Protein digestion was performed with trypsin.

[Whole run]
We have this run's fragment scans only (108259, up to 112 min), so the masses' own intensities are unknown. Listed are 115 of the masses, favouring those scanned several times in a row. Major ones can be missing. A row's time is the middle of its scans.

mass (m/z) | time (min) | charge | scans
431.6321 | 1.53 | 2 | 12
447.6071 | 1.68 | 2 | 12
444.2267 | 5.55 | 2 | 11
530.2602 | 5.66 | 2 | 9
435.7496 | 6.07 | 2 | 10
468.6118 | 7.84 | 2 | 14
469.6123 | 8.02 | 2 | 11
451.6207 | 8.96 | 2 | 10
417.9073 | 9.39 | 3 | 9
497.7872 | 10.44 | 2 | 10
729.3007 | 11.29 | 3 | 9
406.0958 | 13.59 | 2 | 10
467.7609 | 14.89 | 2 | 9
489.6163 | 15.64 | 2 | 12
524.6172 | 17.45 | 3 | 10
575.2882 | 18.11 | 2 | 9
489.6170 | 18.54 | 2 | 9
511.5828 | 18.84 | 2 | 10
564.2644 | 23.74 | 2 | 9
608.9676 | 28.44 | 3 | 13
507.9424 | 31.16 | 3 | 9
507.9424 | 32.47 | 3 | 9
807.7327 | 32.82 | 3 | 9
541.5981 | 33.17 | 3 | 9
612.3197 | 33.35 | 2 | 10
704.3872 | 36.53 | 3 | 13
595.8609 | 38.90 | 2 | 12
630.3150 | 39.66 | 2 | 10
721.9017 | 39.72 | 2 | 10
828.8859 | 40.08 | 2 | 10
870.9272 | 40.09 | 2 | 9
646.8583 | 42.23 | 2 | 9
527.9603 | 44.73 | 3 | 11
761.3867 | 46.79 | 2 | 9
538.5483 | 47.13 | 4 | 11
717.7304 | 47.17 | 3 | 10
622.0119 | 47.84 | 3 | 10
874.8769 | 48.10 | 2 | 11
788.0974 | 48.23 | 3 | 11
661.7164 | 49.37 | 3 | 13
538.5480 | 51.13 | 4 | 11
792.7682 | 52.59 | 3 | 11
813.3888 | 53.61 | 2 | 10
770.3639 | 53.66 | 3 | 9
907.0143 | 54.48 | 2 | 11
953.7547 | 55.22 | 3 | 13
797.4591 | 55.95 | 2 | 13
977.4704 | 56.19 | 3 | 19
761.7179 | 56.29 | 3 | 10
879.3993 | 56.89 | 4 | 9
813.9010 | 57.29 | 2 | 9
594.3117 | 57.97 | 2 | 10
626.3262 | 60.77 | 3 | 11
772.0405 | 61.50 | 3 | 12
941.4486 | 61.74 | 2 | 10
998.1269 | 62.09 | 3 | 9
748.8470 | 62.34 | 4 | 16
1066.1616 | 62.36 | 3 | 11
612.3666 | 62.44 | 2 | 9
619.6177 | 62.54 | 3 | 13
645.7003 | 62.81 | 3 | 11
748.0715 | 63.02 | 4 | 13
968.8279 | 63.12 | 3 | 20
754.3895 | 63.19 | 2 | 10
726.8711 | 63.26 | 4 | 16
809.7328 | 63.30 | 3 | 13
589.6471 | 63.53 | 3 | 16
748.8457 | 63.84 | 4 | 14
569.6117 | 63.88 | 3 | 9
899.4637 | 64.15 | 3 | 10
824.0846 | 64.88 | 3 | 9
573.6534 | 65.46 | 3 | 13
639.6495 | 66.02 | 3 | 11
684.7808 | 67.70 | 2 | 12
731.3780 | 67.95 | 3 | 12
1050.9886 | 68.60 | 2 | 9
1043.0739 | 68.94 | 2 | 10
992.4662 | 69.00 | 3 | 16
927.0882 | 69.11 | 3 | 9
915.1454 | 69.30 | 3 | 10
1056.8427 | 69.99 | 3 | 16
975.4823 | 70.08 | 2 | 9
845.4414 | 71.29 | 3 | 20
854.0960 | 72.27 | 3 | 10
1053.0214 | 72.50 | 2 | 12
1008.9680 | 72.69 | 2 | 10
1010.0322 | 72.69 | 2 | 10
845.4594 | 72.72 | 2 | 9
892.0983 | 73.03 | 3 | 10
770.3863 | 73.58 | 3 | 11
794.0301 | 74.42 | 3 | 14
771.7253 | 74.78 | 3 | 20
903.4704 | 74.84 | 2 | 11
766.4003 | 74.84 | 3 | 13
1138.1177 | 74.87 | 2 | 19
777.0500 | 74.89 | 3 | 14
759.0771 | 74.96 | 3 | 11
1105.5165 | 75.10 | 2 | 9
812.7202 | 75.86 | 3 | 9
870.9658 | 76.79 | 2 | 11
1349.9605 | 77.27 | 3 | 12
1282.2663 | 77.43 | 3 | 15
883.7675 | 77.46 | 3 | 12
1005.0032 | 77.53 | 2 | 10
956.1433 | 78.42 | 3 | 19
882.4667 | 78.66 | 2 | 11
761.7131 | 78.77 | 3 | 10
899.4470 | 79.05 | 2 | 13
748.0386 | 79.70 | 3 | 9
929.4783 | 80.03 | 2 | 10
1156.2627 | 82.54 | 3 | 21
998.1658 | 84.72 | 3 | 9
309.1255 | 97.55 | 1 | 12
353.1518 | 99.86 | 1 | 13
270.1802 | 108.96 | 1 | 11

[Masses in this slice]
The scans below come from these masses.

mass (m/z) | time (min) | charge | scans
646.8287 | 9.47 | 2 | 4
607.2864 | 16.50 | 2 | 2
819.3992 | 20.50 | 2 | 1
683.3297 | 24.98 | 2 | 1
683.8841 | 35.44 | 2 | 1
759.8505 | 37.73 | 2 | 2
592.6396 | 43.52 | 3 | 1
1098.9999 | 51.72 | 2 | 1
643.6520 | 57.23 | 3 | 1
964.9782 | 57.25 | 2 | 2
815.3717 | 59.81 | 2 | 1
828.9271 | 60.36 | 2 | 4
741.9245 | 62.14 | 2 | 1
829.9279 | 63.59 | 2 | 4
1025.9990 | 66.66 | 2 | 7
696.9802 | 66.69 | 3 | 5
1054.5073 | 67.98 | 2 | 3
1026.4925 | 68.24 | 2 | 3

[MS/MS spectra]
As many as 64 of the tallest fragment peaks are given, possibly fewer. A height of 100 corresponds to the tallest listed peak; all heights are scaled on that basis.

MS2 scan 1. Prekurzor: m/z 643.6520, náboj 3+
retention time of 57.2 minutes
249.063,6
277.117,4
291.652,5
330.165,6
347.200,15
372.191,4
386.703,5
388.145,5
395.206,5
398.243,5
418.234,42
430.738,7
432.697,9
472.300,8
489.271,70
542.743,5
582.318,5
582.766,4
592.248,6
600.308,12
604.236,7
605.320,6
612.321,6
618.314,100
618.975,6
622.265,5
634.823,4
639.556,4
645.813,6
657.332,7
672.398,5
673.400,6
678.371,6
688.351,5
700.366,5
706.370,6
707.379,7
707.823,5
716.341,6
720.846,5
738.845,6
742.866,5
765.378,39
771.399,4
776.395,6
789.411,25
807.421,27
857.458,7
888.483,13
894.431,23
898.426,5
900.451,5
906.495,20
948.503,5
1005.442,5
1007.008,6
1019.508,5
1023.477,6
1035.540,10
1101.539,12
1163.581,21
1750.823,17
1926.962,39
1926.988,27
Peak labels: 347.200 y3 +TAR, 418.234 y4 +A, 489.271 y5 +A, 618.314 y6 +E, 765.378 y7 +F, 894.431 y8 +E, 1023.477 y9 +E, 605.320 b5, 706.370 b6 +T, 807.421 b7 +T, 906.495 b8 +V, 1035.540 b9 +E, 720.846 b12^2+ +EFE, 600.308 y6-18, 1005.442 y9-18, 688.351 b6-18, 789.411 b7-18, 395.206 b7-18^2+, 888.483 b8-18, 678.371 a6, 277.117 EF internal, 330.165 TVE internal
Best match: SEFKLTTVEEFEAATAR
Match confidence: confident

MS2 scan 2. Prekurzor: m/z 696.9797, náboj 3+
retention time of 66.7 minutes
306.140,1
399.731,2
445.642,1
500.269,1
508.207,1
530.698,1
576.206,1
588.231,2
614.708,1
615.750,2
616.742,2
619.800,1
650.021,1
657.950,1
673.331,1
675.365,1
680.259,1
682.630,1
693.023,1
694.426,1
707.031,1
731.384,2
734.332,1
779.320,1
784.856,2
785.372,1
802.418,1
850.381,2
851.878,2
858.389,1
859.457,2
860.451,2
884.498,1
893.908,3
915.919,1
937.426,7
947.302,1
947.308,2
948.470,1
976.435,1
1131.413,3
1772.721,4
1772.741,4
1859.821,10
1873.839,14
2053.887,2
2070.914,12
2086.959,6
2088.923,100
Peak labels: 731.384 y7, 802.418 y8 +A, 859.457 y9 +G, 784.856 y16^2+, 858.389 y17^2+ +F, 893.908 y18^2+ +A, 1873.839 y19 +S, 937.426 y19^2+, 947.308 b9, 1131.413 b11 +LA, 1772.721 b18, 2088.923 prec
Best match: SQSAFSEDGLAVGAGLEDLGK with a calcium ion in place of two protons (+37.947 Da) (unlocalised)
Match confidence: probable

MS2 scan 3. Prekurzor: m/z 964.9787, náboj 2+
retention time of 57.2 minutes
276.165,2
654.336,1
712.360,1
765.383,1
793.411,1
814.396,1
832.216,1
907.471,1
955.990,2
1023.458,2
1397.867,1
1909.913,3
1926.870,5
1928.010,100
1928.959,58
Peak labels: 765.383 y7, 1023.458 y9 +EE, 955.990 prec-18^2+, 1928.959 prec
Best match: SEFKLTTVEEFEAATAR
Match confidence: possible

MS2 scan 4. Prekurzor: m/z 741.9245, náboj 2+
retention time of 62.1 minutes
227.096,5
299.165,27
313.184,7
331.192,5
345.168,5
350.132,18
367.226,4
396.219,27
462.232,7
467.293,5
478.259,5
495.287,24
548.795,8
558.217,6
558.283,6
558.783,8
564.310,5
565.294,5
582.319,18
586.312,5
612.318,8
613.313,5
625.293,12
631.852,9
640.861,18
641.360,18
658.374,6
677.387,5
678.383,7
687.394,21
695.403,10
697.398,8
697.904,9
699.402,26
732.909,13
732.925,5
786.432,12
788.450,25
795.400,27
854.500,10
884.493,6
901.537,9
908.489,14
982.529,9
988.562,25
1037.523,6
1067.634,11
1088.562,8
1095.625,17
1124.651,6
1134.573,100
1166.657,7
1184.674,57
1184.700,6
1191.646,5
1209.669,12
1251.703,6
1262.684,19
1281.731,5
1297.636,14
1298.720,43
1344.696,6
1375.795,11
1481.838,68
Peak labels: 331.192 y3 +QLA, 687.394 y6 +DKI, 788.450 y7 +T, 901.537 y8 +L, 988.562 y9 +S, 1184.700 y11 +PV, 1298.720 y12 +N, 299.165 b3 +LAN, 396.219 b4 +P, 495.287 b5 +V, 582.319 b6 +S, 695.403 b7 +L, 640.861 b12^2+, 697.398 b13^2+ +L, 313.184 y3-18, 884.493 y8-17, 1166.657 y11-18, 641.360 y12-17^2+, 478.259 b5-17, 564.310 b6-18, 565.294 b6-17, 677.387 b7-18, 678.383 b7-17, 1262.684 b12-18, 631.852 b12-18^2+, 1375.795 b13-18, 467.293 a5, 732.925 prec-18^2+, 613.313 PVSLTD internal, 697.904 b13^2+ iso1
Best match: LANPVSLTDKIQLA
Match confidence: confident

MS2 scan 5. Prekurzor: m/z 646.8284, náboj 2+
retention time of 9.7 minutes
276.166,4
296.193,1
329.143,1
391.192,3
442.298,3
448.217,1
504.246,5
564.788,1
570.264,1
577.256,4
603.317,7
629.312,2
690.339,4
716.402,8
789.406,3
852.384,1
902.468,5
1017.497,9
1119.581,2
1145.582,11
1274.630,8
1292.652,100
Peak labels: 504.246 y5, 603.317 y6 +V, 716.402 y7 +I, 902.468 y9 +GE, 1017.497 y10 +D, 1145.582 y11 +K, 276.166 b2 +FK, 391.192 b3 +D, 448.217 b4 +G, 577.256 b5 +E, 690.339 b6 +I, 789.406 b7 +V, 564.788 y11-17^2+, 1292.652 prec
Best match: FKDGEIVTNGGR
Match confidence: confident

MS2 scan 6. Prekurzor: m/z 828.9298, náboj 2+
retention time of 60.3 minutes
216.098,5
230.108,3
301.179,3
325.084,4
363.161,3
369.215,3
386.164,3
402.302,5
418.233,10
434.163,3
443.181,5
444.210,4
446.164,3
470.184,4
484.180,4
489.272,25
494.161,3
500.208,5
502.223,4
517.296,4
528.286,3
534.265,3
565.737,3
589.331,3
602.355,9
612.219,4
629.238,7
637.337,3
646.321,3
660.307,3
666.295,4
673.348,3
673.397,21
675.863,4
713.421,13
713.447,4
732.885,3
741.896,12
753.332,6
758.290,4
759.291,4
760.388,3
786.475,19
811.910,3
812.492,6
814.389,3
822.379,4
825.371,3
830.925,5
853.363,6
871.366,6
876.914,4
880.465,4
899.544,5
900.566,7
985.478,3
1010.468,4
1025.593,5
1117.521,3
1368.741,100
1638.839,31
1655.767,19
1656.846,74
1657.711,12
Peak labels: 418.233 y4, 489.272 y5 +A, 602.355 y6 +L, 673.397 y7 +A, 786.475 y8 +I, 899.544 y9 +L, 1368.741 y14, 741.896 y15^2+ +N, 386.164 b4, 443.181 b5 +G, 500.208 b6 +G, 629.238 b7 +E, 758.290 b8 +E, 871.366 b9 +L, 675.863 y14-18^2+, 732.885 y15-18^2+, 612.219 b7-17, 853.363 b9-18, 1656.846 prec, 470.184 PGGEE internal
Best match: SSNPGGEELIALATAAR
Match confidence: confident

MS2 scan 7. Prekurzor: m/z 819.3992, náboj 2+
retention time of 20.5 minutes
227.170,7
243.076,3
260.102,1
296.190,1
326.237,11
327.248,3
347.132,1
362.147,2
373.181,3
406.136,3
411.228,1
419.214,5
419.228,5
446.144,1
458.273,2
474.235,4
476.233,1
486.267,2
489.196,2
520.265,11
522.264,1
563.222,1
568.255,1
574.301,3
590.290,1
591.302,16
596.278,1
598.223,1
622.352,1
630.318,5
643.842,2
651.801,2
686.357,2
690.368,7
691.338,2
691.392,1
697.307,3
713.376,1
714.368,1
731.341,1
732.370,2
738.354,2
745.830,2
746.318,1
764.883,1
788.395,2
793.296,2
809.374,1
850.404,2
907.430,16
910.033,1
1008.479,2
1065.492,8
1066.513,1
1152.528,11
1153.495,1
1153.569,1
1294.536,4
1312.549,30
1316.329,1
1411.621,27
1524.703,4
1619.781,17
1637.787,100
Peak labels: 419.228 y4, 520.265 y5 +T, 591.302 y6 +A, 690.368 y7 +V, 850.404 y8 +C(+57.02), 907.430 y9 +G, 1008.479 y10 +T, 1065.492 y11 +G, 1152.528 y12 +S, 1312.549 y13 +C(+57.02), 1411.621 y14 +V, 1524.703 y15 +L, 227.170 b2 +IL, 326.237 b3 +V, 486.267 b4 +C(+57.02), 630.318 b6 +SG, 788.395 b8 +TG, 568.255 y12-17^2+, 1294.536 y13-18, 697.307 y14-18^2+, 713.376 b7-18, 1637.787 prec, 260.102 VC(+57.02) internal, 406.136 C(+57.02)SGT internal
Best match: ILVC(+57.02)SGTGC(+57.02)VATGSQK
Match confidence: confident

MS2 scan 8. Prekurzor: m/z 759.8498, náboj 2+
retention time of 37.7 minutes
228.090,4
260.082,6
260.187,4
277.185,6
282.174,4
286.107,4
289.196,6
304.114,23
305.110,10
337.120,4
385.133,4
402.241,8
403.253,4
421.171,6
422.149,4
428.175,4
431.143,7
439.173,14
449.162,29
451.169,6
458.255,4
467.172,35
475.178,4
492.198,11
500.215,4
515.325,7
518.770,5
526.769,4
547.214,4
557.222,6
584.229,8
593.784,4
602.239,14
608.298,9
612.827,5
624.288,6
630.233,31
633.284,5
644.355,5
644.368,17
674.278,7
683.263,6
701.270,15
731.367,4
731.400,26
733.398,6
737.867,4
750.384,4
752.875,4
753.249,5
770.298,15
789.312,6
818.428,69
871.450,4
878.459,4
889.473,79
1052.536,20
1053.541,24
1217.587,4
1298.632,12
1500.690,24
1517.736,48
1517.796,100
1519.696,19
Peak labels: 402.241 y3 +NLR, 515.325 y4 +L, 644.368 y5 +E, 731.400 y6 +S, 818.428 y7 +S, 889.473 y8 +A, 1052.536 y9 +Y, 526.769 y9^2+, 608.298 y10^2+ +Y, 304.114 b3 +SDT, 467.172 b4 +Y, 630.233 b5 +Y, 701.270 b6 +A, 871.450 y8-18, 1298.632 y11-18, 286.107 b3-18, 449.162 b4-18, 683.263 b6-18, 770.298 b7-18, 602.239 a5, 428.175 TYY internal, 1053.541 y9 iso1
Best match: SDTYYASSELNLR
Match confidence: confident

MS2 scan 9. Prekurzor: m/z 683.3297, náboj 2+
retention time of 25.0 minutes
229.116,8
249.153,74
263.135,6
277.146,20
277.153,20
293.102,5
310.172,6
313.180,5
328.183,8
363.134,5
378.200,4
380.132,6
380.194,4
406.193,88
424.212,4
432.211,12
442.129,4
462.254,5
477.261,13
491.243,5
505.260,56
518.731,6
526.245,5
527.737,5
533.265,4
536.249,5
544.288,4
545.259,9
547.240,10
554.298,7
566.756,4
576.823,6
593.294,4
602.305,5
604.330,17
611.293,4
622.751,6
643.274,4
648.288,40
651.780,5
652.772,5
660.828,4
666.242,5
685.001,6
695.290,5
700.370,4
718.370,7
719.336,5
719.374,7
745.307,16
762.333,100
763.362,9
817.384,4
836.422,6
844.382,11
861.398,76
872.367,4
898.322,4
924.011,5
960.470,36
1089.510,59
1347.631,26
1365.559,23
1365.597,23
Peak labels: 310.172 y2 +YK, 424.212 y3 +N, 861.398 y7, 960.470 y8 +V, 1089.510 y9 +E, 545.259 y9^2+, 277.153 b2 +LY, 406.193 b3 +E, 505.260 b4 +V, 844.382 y7-17, 536.249 y9-18^2+, 249.153 a2, 378.200 a3
Best match: LYEVTGKENYK and a sodium ion in place of a proton (+21.982 Da), position not fixed by the fragments
Match confidence: probable

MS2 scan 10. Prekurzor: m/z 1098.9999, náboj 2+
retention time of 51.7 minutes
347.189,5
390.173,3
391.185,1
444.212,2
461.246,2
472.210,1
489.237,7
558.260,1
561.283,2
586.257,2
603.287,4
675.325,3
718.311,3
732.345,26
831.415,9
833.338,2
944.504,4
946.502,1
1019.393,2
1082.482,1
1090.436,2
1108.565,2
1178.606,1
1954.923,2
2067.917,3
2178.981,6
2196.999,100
Peak labels: no assignments
Best match: unknown

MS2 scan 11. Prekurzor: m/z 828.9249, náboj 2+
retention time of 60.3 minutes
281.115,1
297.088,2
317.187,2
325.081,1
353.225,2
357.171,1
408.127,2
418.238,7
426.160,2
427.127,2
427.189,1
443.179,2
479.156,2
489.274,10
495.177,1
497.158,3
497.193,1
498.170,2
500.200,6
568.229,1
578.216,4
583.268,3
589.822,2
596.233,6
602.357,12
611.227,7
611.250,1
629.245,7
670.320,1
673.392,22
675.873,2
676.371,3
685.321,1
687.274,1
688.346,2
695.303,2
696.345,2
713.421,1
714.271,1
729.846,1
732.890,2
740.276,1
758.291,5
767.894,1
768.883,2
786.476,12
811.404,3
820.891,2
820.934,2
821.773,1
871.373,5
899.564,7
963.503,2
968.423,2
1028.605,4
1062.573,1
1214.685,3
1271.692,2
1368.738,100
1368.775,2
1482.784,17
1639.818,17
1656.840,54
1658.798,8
Same precursor as scan 6 and at about the same time. Recurring here: that scan's b9, y4, y5, y6, y7, y8, y9 and y14.
Peak labels: 317.187 y3 +AAR, 418.238 y4 +T, 489.274 y5 +A, 602.357 y6 +L, 673.392 y7 +A, 786.476 y8 +I, 899.564 y9 +L, 1028.605 y10 +E, 1271.692 y13 +GGE, 1368.738 y14 +P, 1482.784 y15 +N, 443.179 b5, 500.200 b6 +G, 629.245 b7 +E, 758.291 b8 +E, 871.373 b9 +L, 675.873 y14-18^2+, 732.890 y15-18^2+, 426.160 b5-17, 740.276 b8-18, 1656.840 prec, 583.268 PGGEEL internal, 676.371 y14-18^2+ iso1
Best match: SSNPGGEELIALATAAR
Match confidence: confident

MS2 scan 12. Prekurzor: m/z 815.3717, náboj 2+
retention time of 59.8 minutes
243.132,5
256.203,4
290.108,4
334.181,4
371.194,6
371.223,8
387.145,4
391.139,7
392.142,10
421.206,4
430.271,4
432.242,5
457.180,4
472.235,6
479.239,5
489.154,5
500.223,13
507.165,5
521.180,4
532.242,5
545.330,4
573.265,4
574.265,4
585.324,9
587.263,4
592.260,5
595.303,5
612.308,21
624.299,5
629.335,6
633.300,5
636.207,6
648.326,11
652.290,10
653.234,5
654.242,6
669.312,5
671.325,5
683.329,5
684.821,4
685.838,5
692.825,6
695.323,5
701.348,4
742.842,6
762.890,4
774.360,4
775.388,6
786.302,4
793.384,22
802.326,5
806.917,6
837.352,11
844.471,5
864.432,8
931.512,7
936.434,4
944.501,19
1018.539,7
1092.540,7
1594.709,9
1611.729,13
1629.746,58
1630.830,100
Peak labels: 391.139 y3 +ENE, 653.234 y5 +DF, 837.352 y7 +AL, 936.434 y8 +V, 371.223 b3 +EKL, 793.384 b6 +C(+57.02)YV, 864.432 b7 +A, 1092.540 b9 +LD, 684.821 b11^2+ +FE, 521.180 y4-17, 636.207 y5-17, 775.388 b6-18
Best match: EKLC(+57.02)YVALDFENE
Match confidence: confident

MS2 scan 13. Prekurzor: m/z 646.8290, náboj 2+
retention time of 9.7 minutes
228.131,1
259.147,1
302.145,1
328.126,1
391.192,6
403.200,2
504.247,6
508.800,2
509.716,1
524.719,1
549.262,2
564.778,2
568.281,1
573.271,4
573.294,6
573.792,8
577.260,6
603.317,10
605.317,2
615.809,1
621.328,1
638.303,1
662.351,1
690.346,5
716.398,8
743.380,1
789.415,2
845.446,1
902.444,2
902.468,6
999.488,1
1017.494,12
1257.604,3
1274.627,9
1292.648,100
Same precursor as scan 5 and at about the same time. The peaks in common include scan 5's b5, b6, b7, y5, y6, y7, y9 and y10.
Peak labels: 403.200 y4, 504.247 y5 +T, 603.317 y6 +V, 716.398 y7 +I, 845.446 y8 +E, 902.468 y9 +G, 1017.494 y10 +D, 573.294 y11^2+ +K, 391.192 b3 +FKD, 577.260 b5 +GE, 690.346 b6 +I, 789.415 b7 +V, 999.488 y10-18, 564.778 y11-17^2+, 259.147 b2-17, 549.262 a5, 662.351 a6, 1292.648 prec, 573.792 y11^2+ iso1
Best match: FKDGEIVTNGGR
Match confidence: confident

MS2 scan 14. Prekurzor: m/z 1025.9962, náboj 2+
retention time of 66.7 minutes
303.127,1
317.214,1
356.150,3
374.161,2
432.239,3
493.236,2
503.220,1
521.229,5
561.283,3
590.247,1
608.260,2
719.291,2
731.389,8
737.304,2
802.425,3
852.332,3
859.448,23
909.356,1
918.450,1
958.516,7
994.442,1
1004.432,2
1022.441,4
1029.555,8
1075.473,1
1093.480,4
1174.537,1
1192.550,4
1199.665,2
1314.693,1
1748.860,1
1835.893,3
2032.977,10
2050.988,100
Compared with scan 2, this peptide measures about 37.94 Da lighter. Shared peaks include scan 2's y7, y8 and y9. Shifted by that mass, divided by the ion's charge: that scan's b9 to 909.356, b11 to 1093.480, y19 to 1835.893, y19^2+ to 918.450.
Peak labels: 317.214 y3 +LGK, 432.239 y4 +D, 561.283 y5 +E, 731.389 y7 +GL, 802.425 y8 +A, 859.448 y9 +G, 958.516 y10 +V, 1029.555 y11 +A, 1199.665 y13 +GL, 1314.693 y14 +D, 1748.860 y18, 1835.893 y19 +S, 918.450 y19^2+, 303.127 b3 +SQS, 374.161 b4 +A, 521.229 b5 +F, 608.260 b6 +S, 737.304 b7 +E, 852.332 b8 +D, 909.356 b9 +G, 1022.441 b10 +L, 1093.480 b11 +A, 1192.550 b12 +V, 356.150 b4-18, 503.220 b5-18, 590.247 b6-18, 719.291 b7-18, 1004.432 b10-18, 1075.473 b11-18, 1174.537 b12-18, 493.236 a5, 994.442 a10, 2050.988 prec
Best match: SQSAFSEDGLAVGAGLEDLGK
Match confidence: confident

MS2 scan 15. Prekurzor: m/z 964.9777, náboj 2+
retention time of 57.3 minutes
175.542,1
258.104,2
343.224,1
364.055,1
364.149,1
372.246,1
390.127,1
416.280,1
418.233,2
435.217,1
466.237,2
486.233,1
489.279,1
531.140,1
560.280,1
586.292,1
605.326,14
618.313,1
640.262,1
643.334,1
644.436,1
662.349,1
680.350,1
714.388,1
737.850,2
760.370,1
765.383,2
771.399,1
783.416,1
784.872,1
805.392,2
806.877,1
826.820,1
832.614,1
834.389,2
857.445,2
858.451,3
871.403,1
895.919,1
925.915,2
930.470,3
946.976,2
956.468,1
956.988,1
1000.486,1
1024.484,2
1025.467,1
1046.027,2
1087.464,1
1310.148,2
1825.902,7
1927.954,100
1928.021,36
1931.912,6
The same neutral mass as scan 1, in a different charge state and at about the same time. The peaks in common include scan 1's b5, y4, y5, y6 and y7.
Peak labels: 418.233 y4, 489.279 y5 +A, 618.313 y6 +E, 765.383 y7 +F, 783.416 y14^2+, 364.149 b3 +SEF, 605.326 b5 +KL, 956.468 prec-17^2+
Best match: SEFKLTTVEEFEAATAR
Match confidence: probable

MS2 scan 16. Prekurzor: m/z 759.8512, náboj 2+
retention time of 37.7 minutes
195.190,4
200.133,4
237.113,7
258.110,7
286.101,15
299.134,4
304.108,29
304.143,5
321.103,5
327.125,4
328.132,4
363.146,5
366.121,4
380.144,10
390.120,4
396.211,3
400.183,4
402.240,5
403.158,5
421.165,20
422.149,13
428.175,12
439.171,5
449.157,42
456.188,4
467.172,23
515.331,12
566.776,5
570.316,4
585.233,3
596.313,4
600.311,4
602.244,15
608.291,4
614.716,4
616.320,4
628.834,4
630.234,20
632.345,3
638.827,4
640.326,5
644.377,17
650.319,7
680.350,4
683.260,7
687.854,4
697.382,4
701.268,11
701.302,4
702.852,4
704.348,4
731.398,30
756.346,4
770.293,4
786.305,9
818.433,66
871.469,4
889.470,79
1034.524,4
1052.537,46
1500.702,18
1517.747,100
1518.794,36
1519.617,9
Same precursor as scan 8 and at about the same time. Shared peaks include that scan's y3, y4, y5, y6, y7, y8, y9 and y10^2+.
Peak labels: 402.240 y3 +NLR, 515.331 y4 +L, 644.377 y5 +E, 731.398 y6 +S, 818.433 y7 +S, 889.470 y8 +A, 1052.537 y9 +Y, 608.291 y10^2+ +Y, 304.108 b3 +SDT, 467.172 b4 +Y, 630.234 b5 +Y, 701.268 b6 +A, 871.469 y8-18, 1034.524 y9-18, 650.319 y11-17^2+, 286.101 b3-18, 449.157 b4-18, 683.260 b6-18, 770.293 b7-18, 602.244 a5, 380.144 DTY internal, 428.175 TYY internal
Best match: SDTYYASSELNLR
Match confidence: confident

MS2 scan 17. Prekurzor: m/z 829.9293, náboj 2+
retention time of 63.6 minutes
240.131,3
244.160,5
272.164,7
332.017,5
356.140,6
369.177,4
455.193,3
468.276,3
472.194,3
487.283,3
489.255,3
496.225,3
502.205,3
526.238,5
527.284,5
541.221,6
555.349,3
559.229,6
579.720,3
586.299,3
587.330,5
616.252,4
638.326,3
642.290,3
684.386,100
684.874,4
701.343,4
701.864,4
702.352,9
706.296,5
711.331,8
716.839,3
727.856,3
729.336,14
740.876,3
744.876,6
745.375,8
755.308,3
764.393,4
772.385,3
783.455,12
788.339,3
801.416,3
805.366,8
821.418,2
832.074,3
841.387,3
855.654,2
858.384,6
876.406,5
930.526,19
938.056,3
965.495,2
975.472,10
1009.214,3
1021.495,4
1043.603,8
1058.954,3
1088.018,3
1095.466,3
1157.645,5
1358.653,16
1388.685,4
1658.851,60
Peak labels: 244.160 y2 +PK, 587.330 y5 +TEI, 684.386 y6 +P, 783.455 y7 +V, 930.526 y8 +F, 1043.603 y9 +L, 1157.645 y11 +GG, 744.876 y14^2+ +SED, 801.416 y15^2+ +L, 502.205 b5, 559.229 b6 +G, 616.252 b7 +G, 729.336 b8 +L, 876.406 b9 +F, 975.472 b10 +V, 468.276 y4-18, 240.131 b3-18, 369.177 b4-18, 541.221 b6-18, 711.331 b8-18, 858.384 b9-18, 701.343 a8, 821.418 prec-17^2+, 1658.851 prec, 745.375 y14^2+ iso1
Best match: GLSEDGGLFVPTEIPK
Match confidence: confident

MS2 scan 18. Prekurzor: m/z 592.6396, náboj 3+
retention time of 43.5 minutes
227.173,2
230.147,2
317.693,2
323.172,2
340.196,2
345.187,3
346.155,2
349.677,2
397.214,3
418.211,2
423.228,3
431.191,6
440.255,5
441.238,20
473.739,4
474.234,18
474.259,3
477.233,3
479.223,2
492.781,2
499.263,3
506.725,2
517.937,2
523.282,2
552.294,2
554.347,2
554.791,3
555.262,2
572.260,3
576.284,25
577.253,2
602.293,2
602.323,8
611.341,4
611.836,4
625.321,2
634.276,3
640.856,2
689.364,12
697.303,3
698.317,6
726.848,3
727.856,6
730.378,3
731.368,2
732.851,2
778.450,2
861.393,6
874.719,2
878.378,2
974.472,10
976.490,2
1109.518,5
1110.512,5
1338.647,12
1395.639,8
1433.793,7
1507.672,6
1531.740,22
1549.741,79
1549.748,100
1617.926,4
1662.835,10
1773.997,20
Peak labels: 576.284 y5, 689.364 y6 +I, 345.187 y6^2+, 506.725 y8^2+ +C(+57.02)Y, 1109.518 y9 +P, 555.262 y9^2+, 1338.647 y11 +KT, 726.848 y12^2+ +N, 1549.748 y13 +P, 1662.835 y14 +L, 227.173 b2 +IL, 418.211 y7-17^2+, 1531.740 y13-18, 340.196 PNK internal, 1110.512 y9 iso1
Best match: ILPNKTPC(+57.02)YITGWGR
Match confidence: confident

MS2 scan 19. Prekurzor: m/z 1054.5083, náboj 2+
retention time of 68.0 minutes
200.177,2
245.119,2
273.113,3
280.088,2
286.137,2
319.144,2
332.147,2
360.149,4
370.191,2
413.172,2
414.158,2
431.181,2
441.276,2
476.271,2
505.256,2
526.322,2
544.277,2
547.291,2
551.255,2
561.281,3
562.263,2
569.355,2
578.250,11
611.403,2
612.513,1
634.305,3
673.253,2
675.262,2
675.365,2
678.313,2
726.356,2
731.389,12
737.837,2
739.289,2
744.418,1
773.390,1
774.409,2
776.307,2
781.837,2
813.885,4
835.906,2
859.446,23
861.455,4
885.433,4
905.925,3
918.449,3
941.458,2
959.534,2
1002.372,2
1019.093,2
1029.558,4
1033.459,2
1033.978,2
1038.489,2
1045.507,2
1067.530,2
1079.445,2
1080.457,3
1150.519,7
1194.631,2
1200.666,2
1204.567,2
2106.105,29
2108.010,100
Peak labels: 561.281 y5, 731.389 y7 +GL, 859.446 y9 +GA, 1029.558 y11 +AV, 918.449 y19^2+, 273.113 b2 +(+57.02)-SQ, 360.149 b3 +S, 431.181 b4 +A, 578.250 b5 +F, 1079.445 b10, 1150.519 b11 +A, 413.172 b4-18, 414.158 b4-17, 776.307 b7-18, 245.119 a2, 1045.507 prec-18^2+, 2108.010 prec, 286.137 DGL internal, 1080.457 b10 iso1
Best match: (+57.02)-SQSAFSEDGLAVGAGLEDLGK
Match confidence: possible

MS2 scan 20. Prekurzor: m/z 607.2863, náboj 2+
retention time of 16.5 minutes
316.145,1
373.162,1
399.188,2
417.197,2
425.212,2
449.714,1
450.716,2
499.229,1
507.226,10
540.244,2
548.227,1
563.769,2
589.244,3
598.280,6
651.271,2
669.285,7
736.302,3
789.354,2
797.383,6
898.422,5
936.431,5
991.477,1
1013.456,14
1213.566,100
Peak labels: 425.212 y3 +FMK, 540.244 y4 +D, 669.285 y5 +E, 797.383 y6 +K, 898.422 y7 +T, 449.714 y7^2+, 1013.456 y8 +D, 507.226 y8^2+, 563.769 y9^2+ +I, 316.145 b3 +SID, 417.197 b4 +T, 789.354 b7 +KED, 936.431 b8 +F, 651.271 y5-18, 399.188 b4-18, 598.280 prec-18^2+, 1213.566 prec
Best match: SIDTKEDFMK
Match confidence: confident

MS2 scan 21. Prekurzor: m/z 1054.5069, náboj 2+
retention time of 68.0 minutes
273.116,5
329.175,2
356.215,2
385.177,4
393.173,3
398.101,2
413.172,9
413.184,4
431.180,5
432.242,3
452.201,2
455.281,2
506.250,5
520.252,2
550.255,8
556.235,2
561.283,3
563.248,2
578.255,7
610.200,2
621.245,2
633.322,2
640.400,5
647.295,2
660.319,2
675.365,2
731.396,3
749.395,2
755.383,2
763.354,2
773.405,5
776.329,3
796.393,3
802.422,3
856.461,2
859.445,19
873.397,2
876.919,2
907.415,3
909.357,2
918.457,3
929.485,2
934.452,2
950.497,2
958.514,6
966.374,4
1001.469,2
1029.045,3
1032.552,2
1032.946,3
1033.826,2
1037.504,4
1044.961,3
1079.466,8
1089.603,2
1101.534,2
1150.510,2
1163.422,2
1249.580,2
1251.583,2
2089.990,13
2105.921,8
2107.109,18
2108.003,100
Relative to scan 14, the neutral mass is about 57.02 Da heavier. The peaks in common include scan 14's y4, y5, y7, y8, y9, y10 and y19^2+. Moved by the same mass: scan 14's b4 to 431.180, b5 to 578.255, b8 to 909.357, b9 to 966.374, b10 to 1079.466.
Peak labels: 432.242 y4, 561.283 y5 +E, 731.396 y7 +GL, 802.422 y8 +A, 859.445 y9 +G, 958.514 y10 +V, 918.457 y19^2+, 273.116 b2 +(+57.02)-SQ, 431.180 b4 +SA, 578.255 b5 +F, 909.357 b8 +SED, 966.374 b9 +G, 1079.466 b10 +L, 1150.510 b11 +A, 1249.580 b12 +V, 413.172 b4-18, 776.329 b7-18, 550.255 a5, 2108.003 prec, 393.173 SAFS internal
Best match: (+57.02)-SQSAFSEDGLAVGAGLEDLGK
Match confidence: likely

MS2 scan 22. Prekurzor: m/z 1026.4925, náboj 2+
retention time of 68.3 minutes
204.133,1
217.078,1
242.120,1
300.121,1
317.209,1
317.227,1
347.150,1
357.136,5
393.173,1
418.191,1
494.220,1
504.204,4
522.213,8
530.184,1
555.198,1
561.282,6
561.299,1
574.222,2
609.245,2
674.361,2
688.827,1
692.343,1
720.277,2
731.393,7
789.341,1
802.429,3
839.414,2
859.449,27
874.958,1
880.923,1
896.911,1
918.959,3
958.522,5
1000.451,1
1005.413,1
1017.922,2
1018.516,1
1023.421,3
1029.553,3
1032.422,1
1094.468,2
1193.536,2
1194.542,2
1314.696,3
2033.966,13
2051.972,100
Compared with scan 14, the neutral mass is about 0.99 Da heavier. Shared peaks include scan 14's y5, y7, y8, y9, y10, y11 and y14. Shifted by that mass: scan 14's b5 to 522.213, b6 to 609.245, b10 to 1023.421, b11 to 1094.468, b12 to 1193.536.
Peak labels: 204.133 y2 +GK, 561.282 y5 +EDL, 674.361 y6 +L, 731.393 y7 +G, 802.429 y8 +A, 859.449 y9 +G, 958.522 y10 +V, 1029.553 y11 +A, 1314.696 y14 +DGL, 839.414 y17^2+ +FSE, 217.078 b2 +SQ(+0.98), 522.213 b5 +SAF, 609.245 b6 +S, 1023.421 b10, 1094.468 b11 +A, 1193.536 b12 +V, 357.136 b4-18, 504.204 b5-18, 720.277 b7-18, 1005.413 b10-18, 494.220 a5, 2051.972 prec, 393.173 SAFS internal, 1194.542 b12 iso1
Best match: SQ(+0.98)SAFSEDGLAVGAGLEDLGK
Match confidence: probable

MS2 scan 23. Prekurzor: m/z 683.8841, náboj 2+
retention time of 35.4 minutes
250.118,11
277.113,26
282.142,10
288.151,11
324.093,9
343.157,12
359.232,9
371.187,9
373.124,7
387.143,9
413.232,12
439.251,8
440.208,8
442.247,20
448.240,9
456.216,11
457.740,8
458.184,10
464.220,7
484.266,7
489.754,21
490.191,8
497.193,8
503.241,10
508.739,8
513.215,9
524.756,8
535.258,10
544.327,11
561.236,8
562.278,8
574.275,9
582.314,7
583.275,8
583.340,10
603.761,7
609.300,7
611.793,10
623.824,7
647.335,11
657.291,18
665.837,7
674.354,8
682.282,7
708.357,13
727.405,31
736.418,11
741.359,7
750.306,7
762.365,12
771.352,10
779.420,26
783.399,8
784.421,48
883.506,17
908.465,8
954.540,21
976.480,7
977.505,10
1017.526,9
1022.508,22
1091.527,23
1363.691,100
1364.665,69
Peak labels: 727.405 y8, 784.421 y9 +G, 883.506 y10 +V, 442.247 y10^2+, 954.540 y11 +A, 413.232 b4, 484.266 b5 +A, 583.340 b6 +V, 282.142 b3-18
Best match: AEVIAVGPGGVVNGK
Match confidence: probable

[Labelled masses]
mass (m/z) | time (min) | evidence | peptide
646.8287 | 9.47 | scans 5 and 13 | FKDGEIVTNGGR
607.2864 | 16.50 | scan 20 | SIDTKEDFMK
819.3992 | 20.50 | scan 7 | ILVC(+57.02)SGTGC(+57.02)VATGSQK
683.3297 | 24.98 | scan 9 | LYEVTGKENYK plus a sodium ion in place of a proton (+21.982 Da), site not determined
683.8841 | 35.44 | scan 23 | AEVIAVGPGGVVNGK
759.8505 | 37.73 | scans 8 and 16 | SDTYYASSELNLR
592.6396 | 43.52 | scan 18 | ILPNKTPC(+57.02)YITGWGR
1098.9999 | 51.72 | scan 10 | unassigned
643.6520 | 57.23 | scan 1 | SEFKLTTVEEFEAATAR
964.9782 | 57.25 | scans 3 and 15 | SEFKLTTVEEFEAATAR
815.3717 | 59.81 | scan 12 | EKLC(+57.02)YVALDFENE
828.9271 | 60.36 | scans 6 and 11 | SSNPGGEELIALATAAR
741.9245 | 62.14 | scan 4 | LANPVSLTDKIQLA
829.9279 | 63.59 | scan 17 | GLSEDGGLFVPTEIPK
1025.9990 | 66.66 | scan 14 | SQSAFSEDGLAVGAGLEDLGK
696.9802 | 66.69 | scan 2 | SQSAFSEDGLAVGAGLEDLGK, carrying a calcium ion in place of two protons (+37.947 Da) at an undetermined site
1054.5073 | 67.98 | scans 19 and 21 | (+57.02)-SQSAFSEDGLAVGAGLEDLGK (uncertain)
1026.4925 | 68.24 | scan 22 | SQ(+0.98)SAFSEDGLAVGAGLEDLGK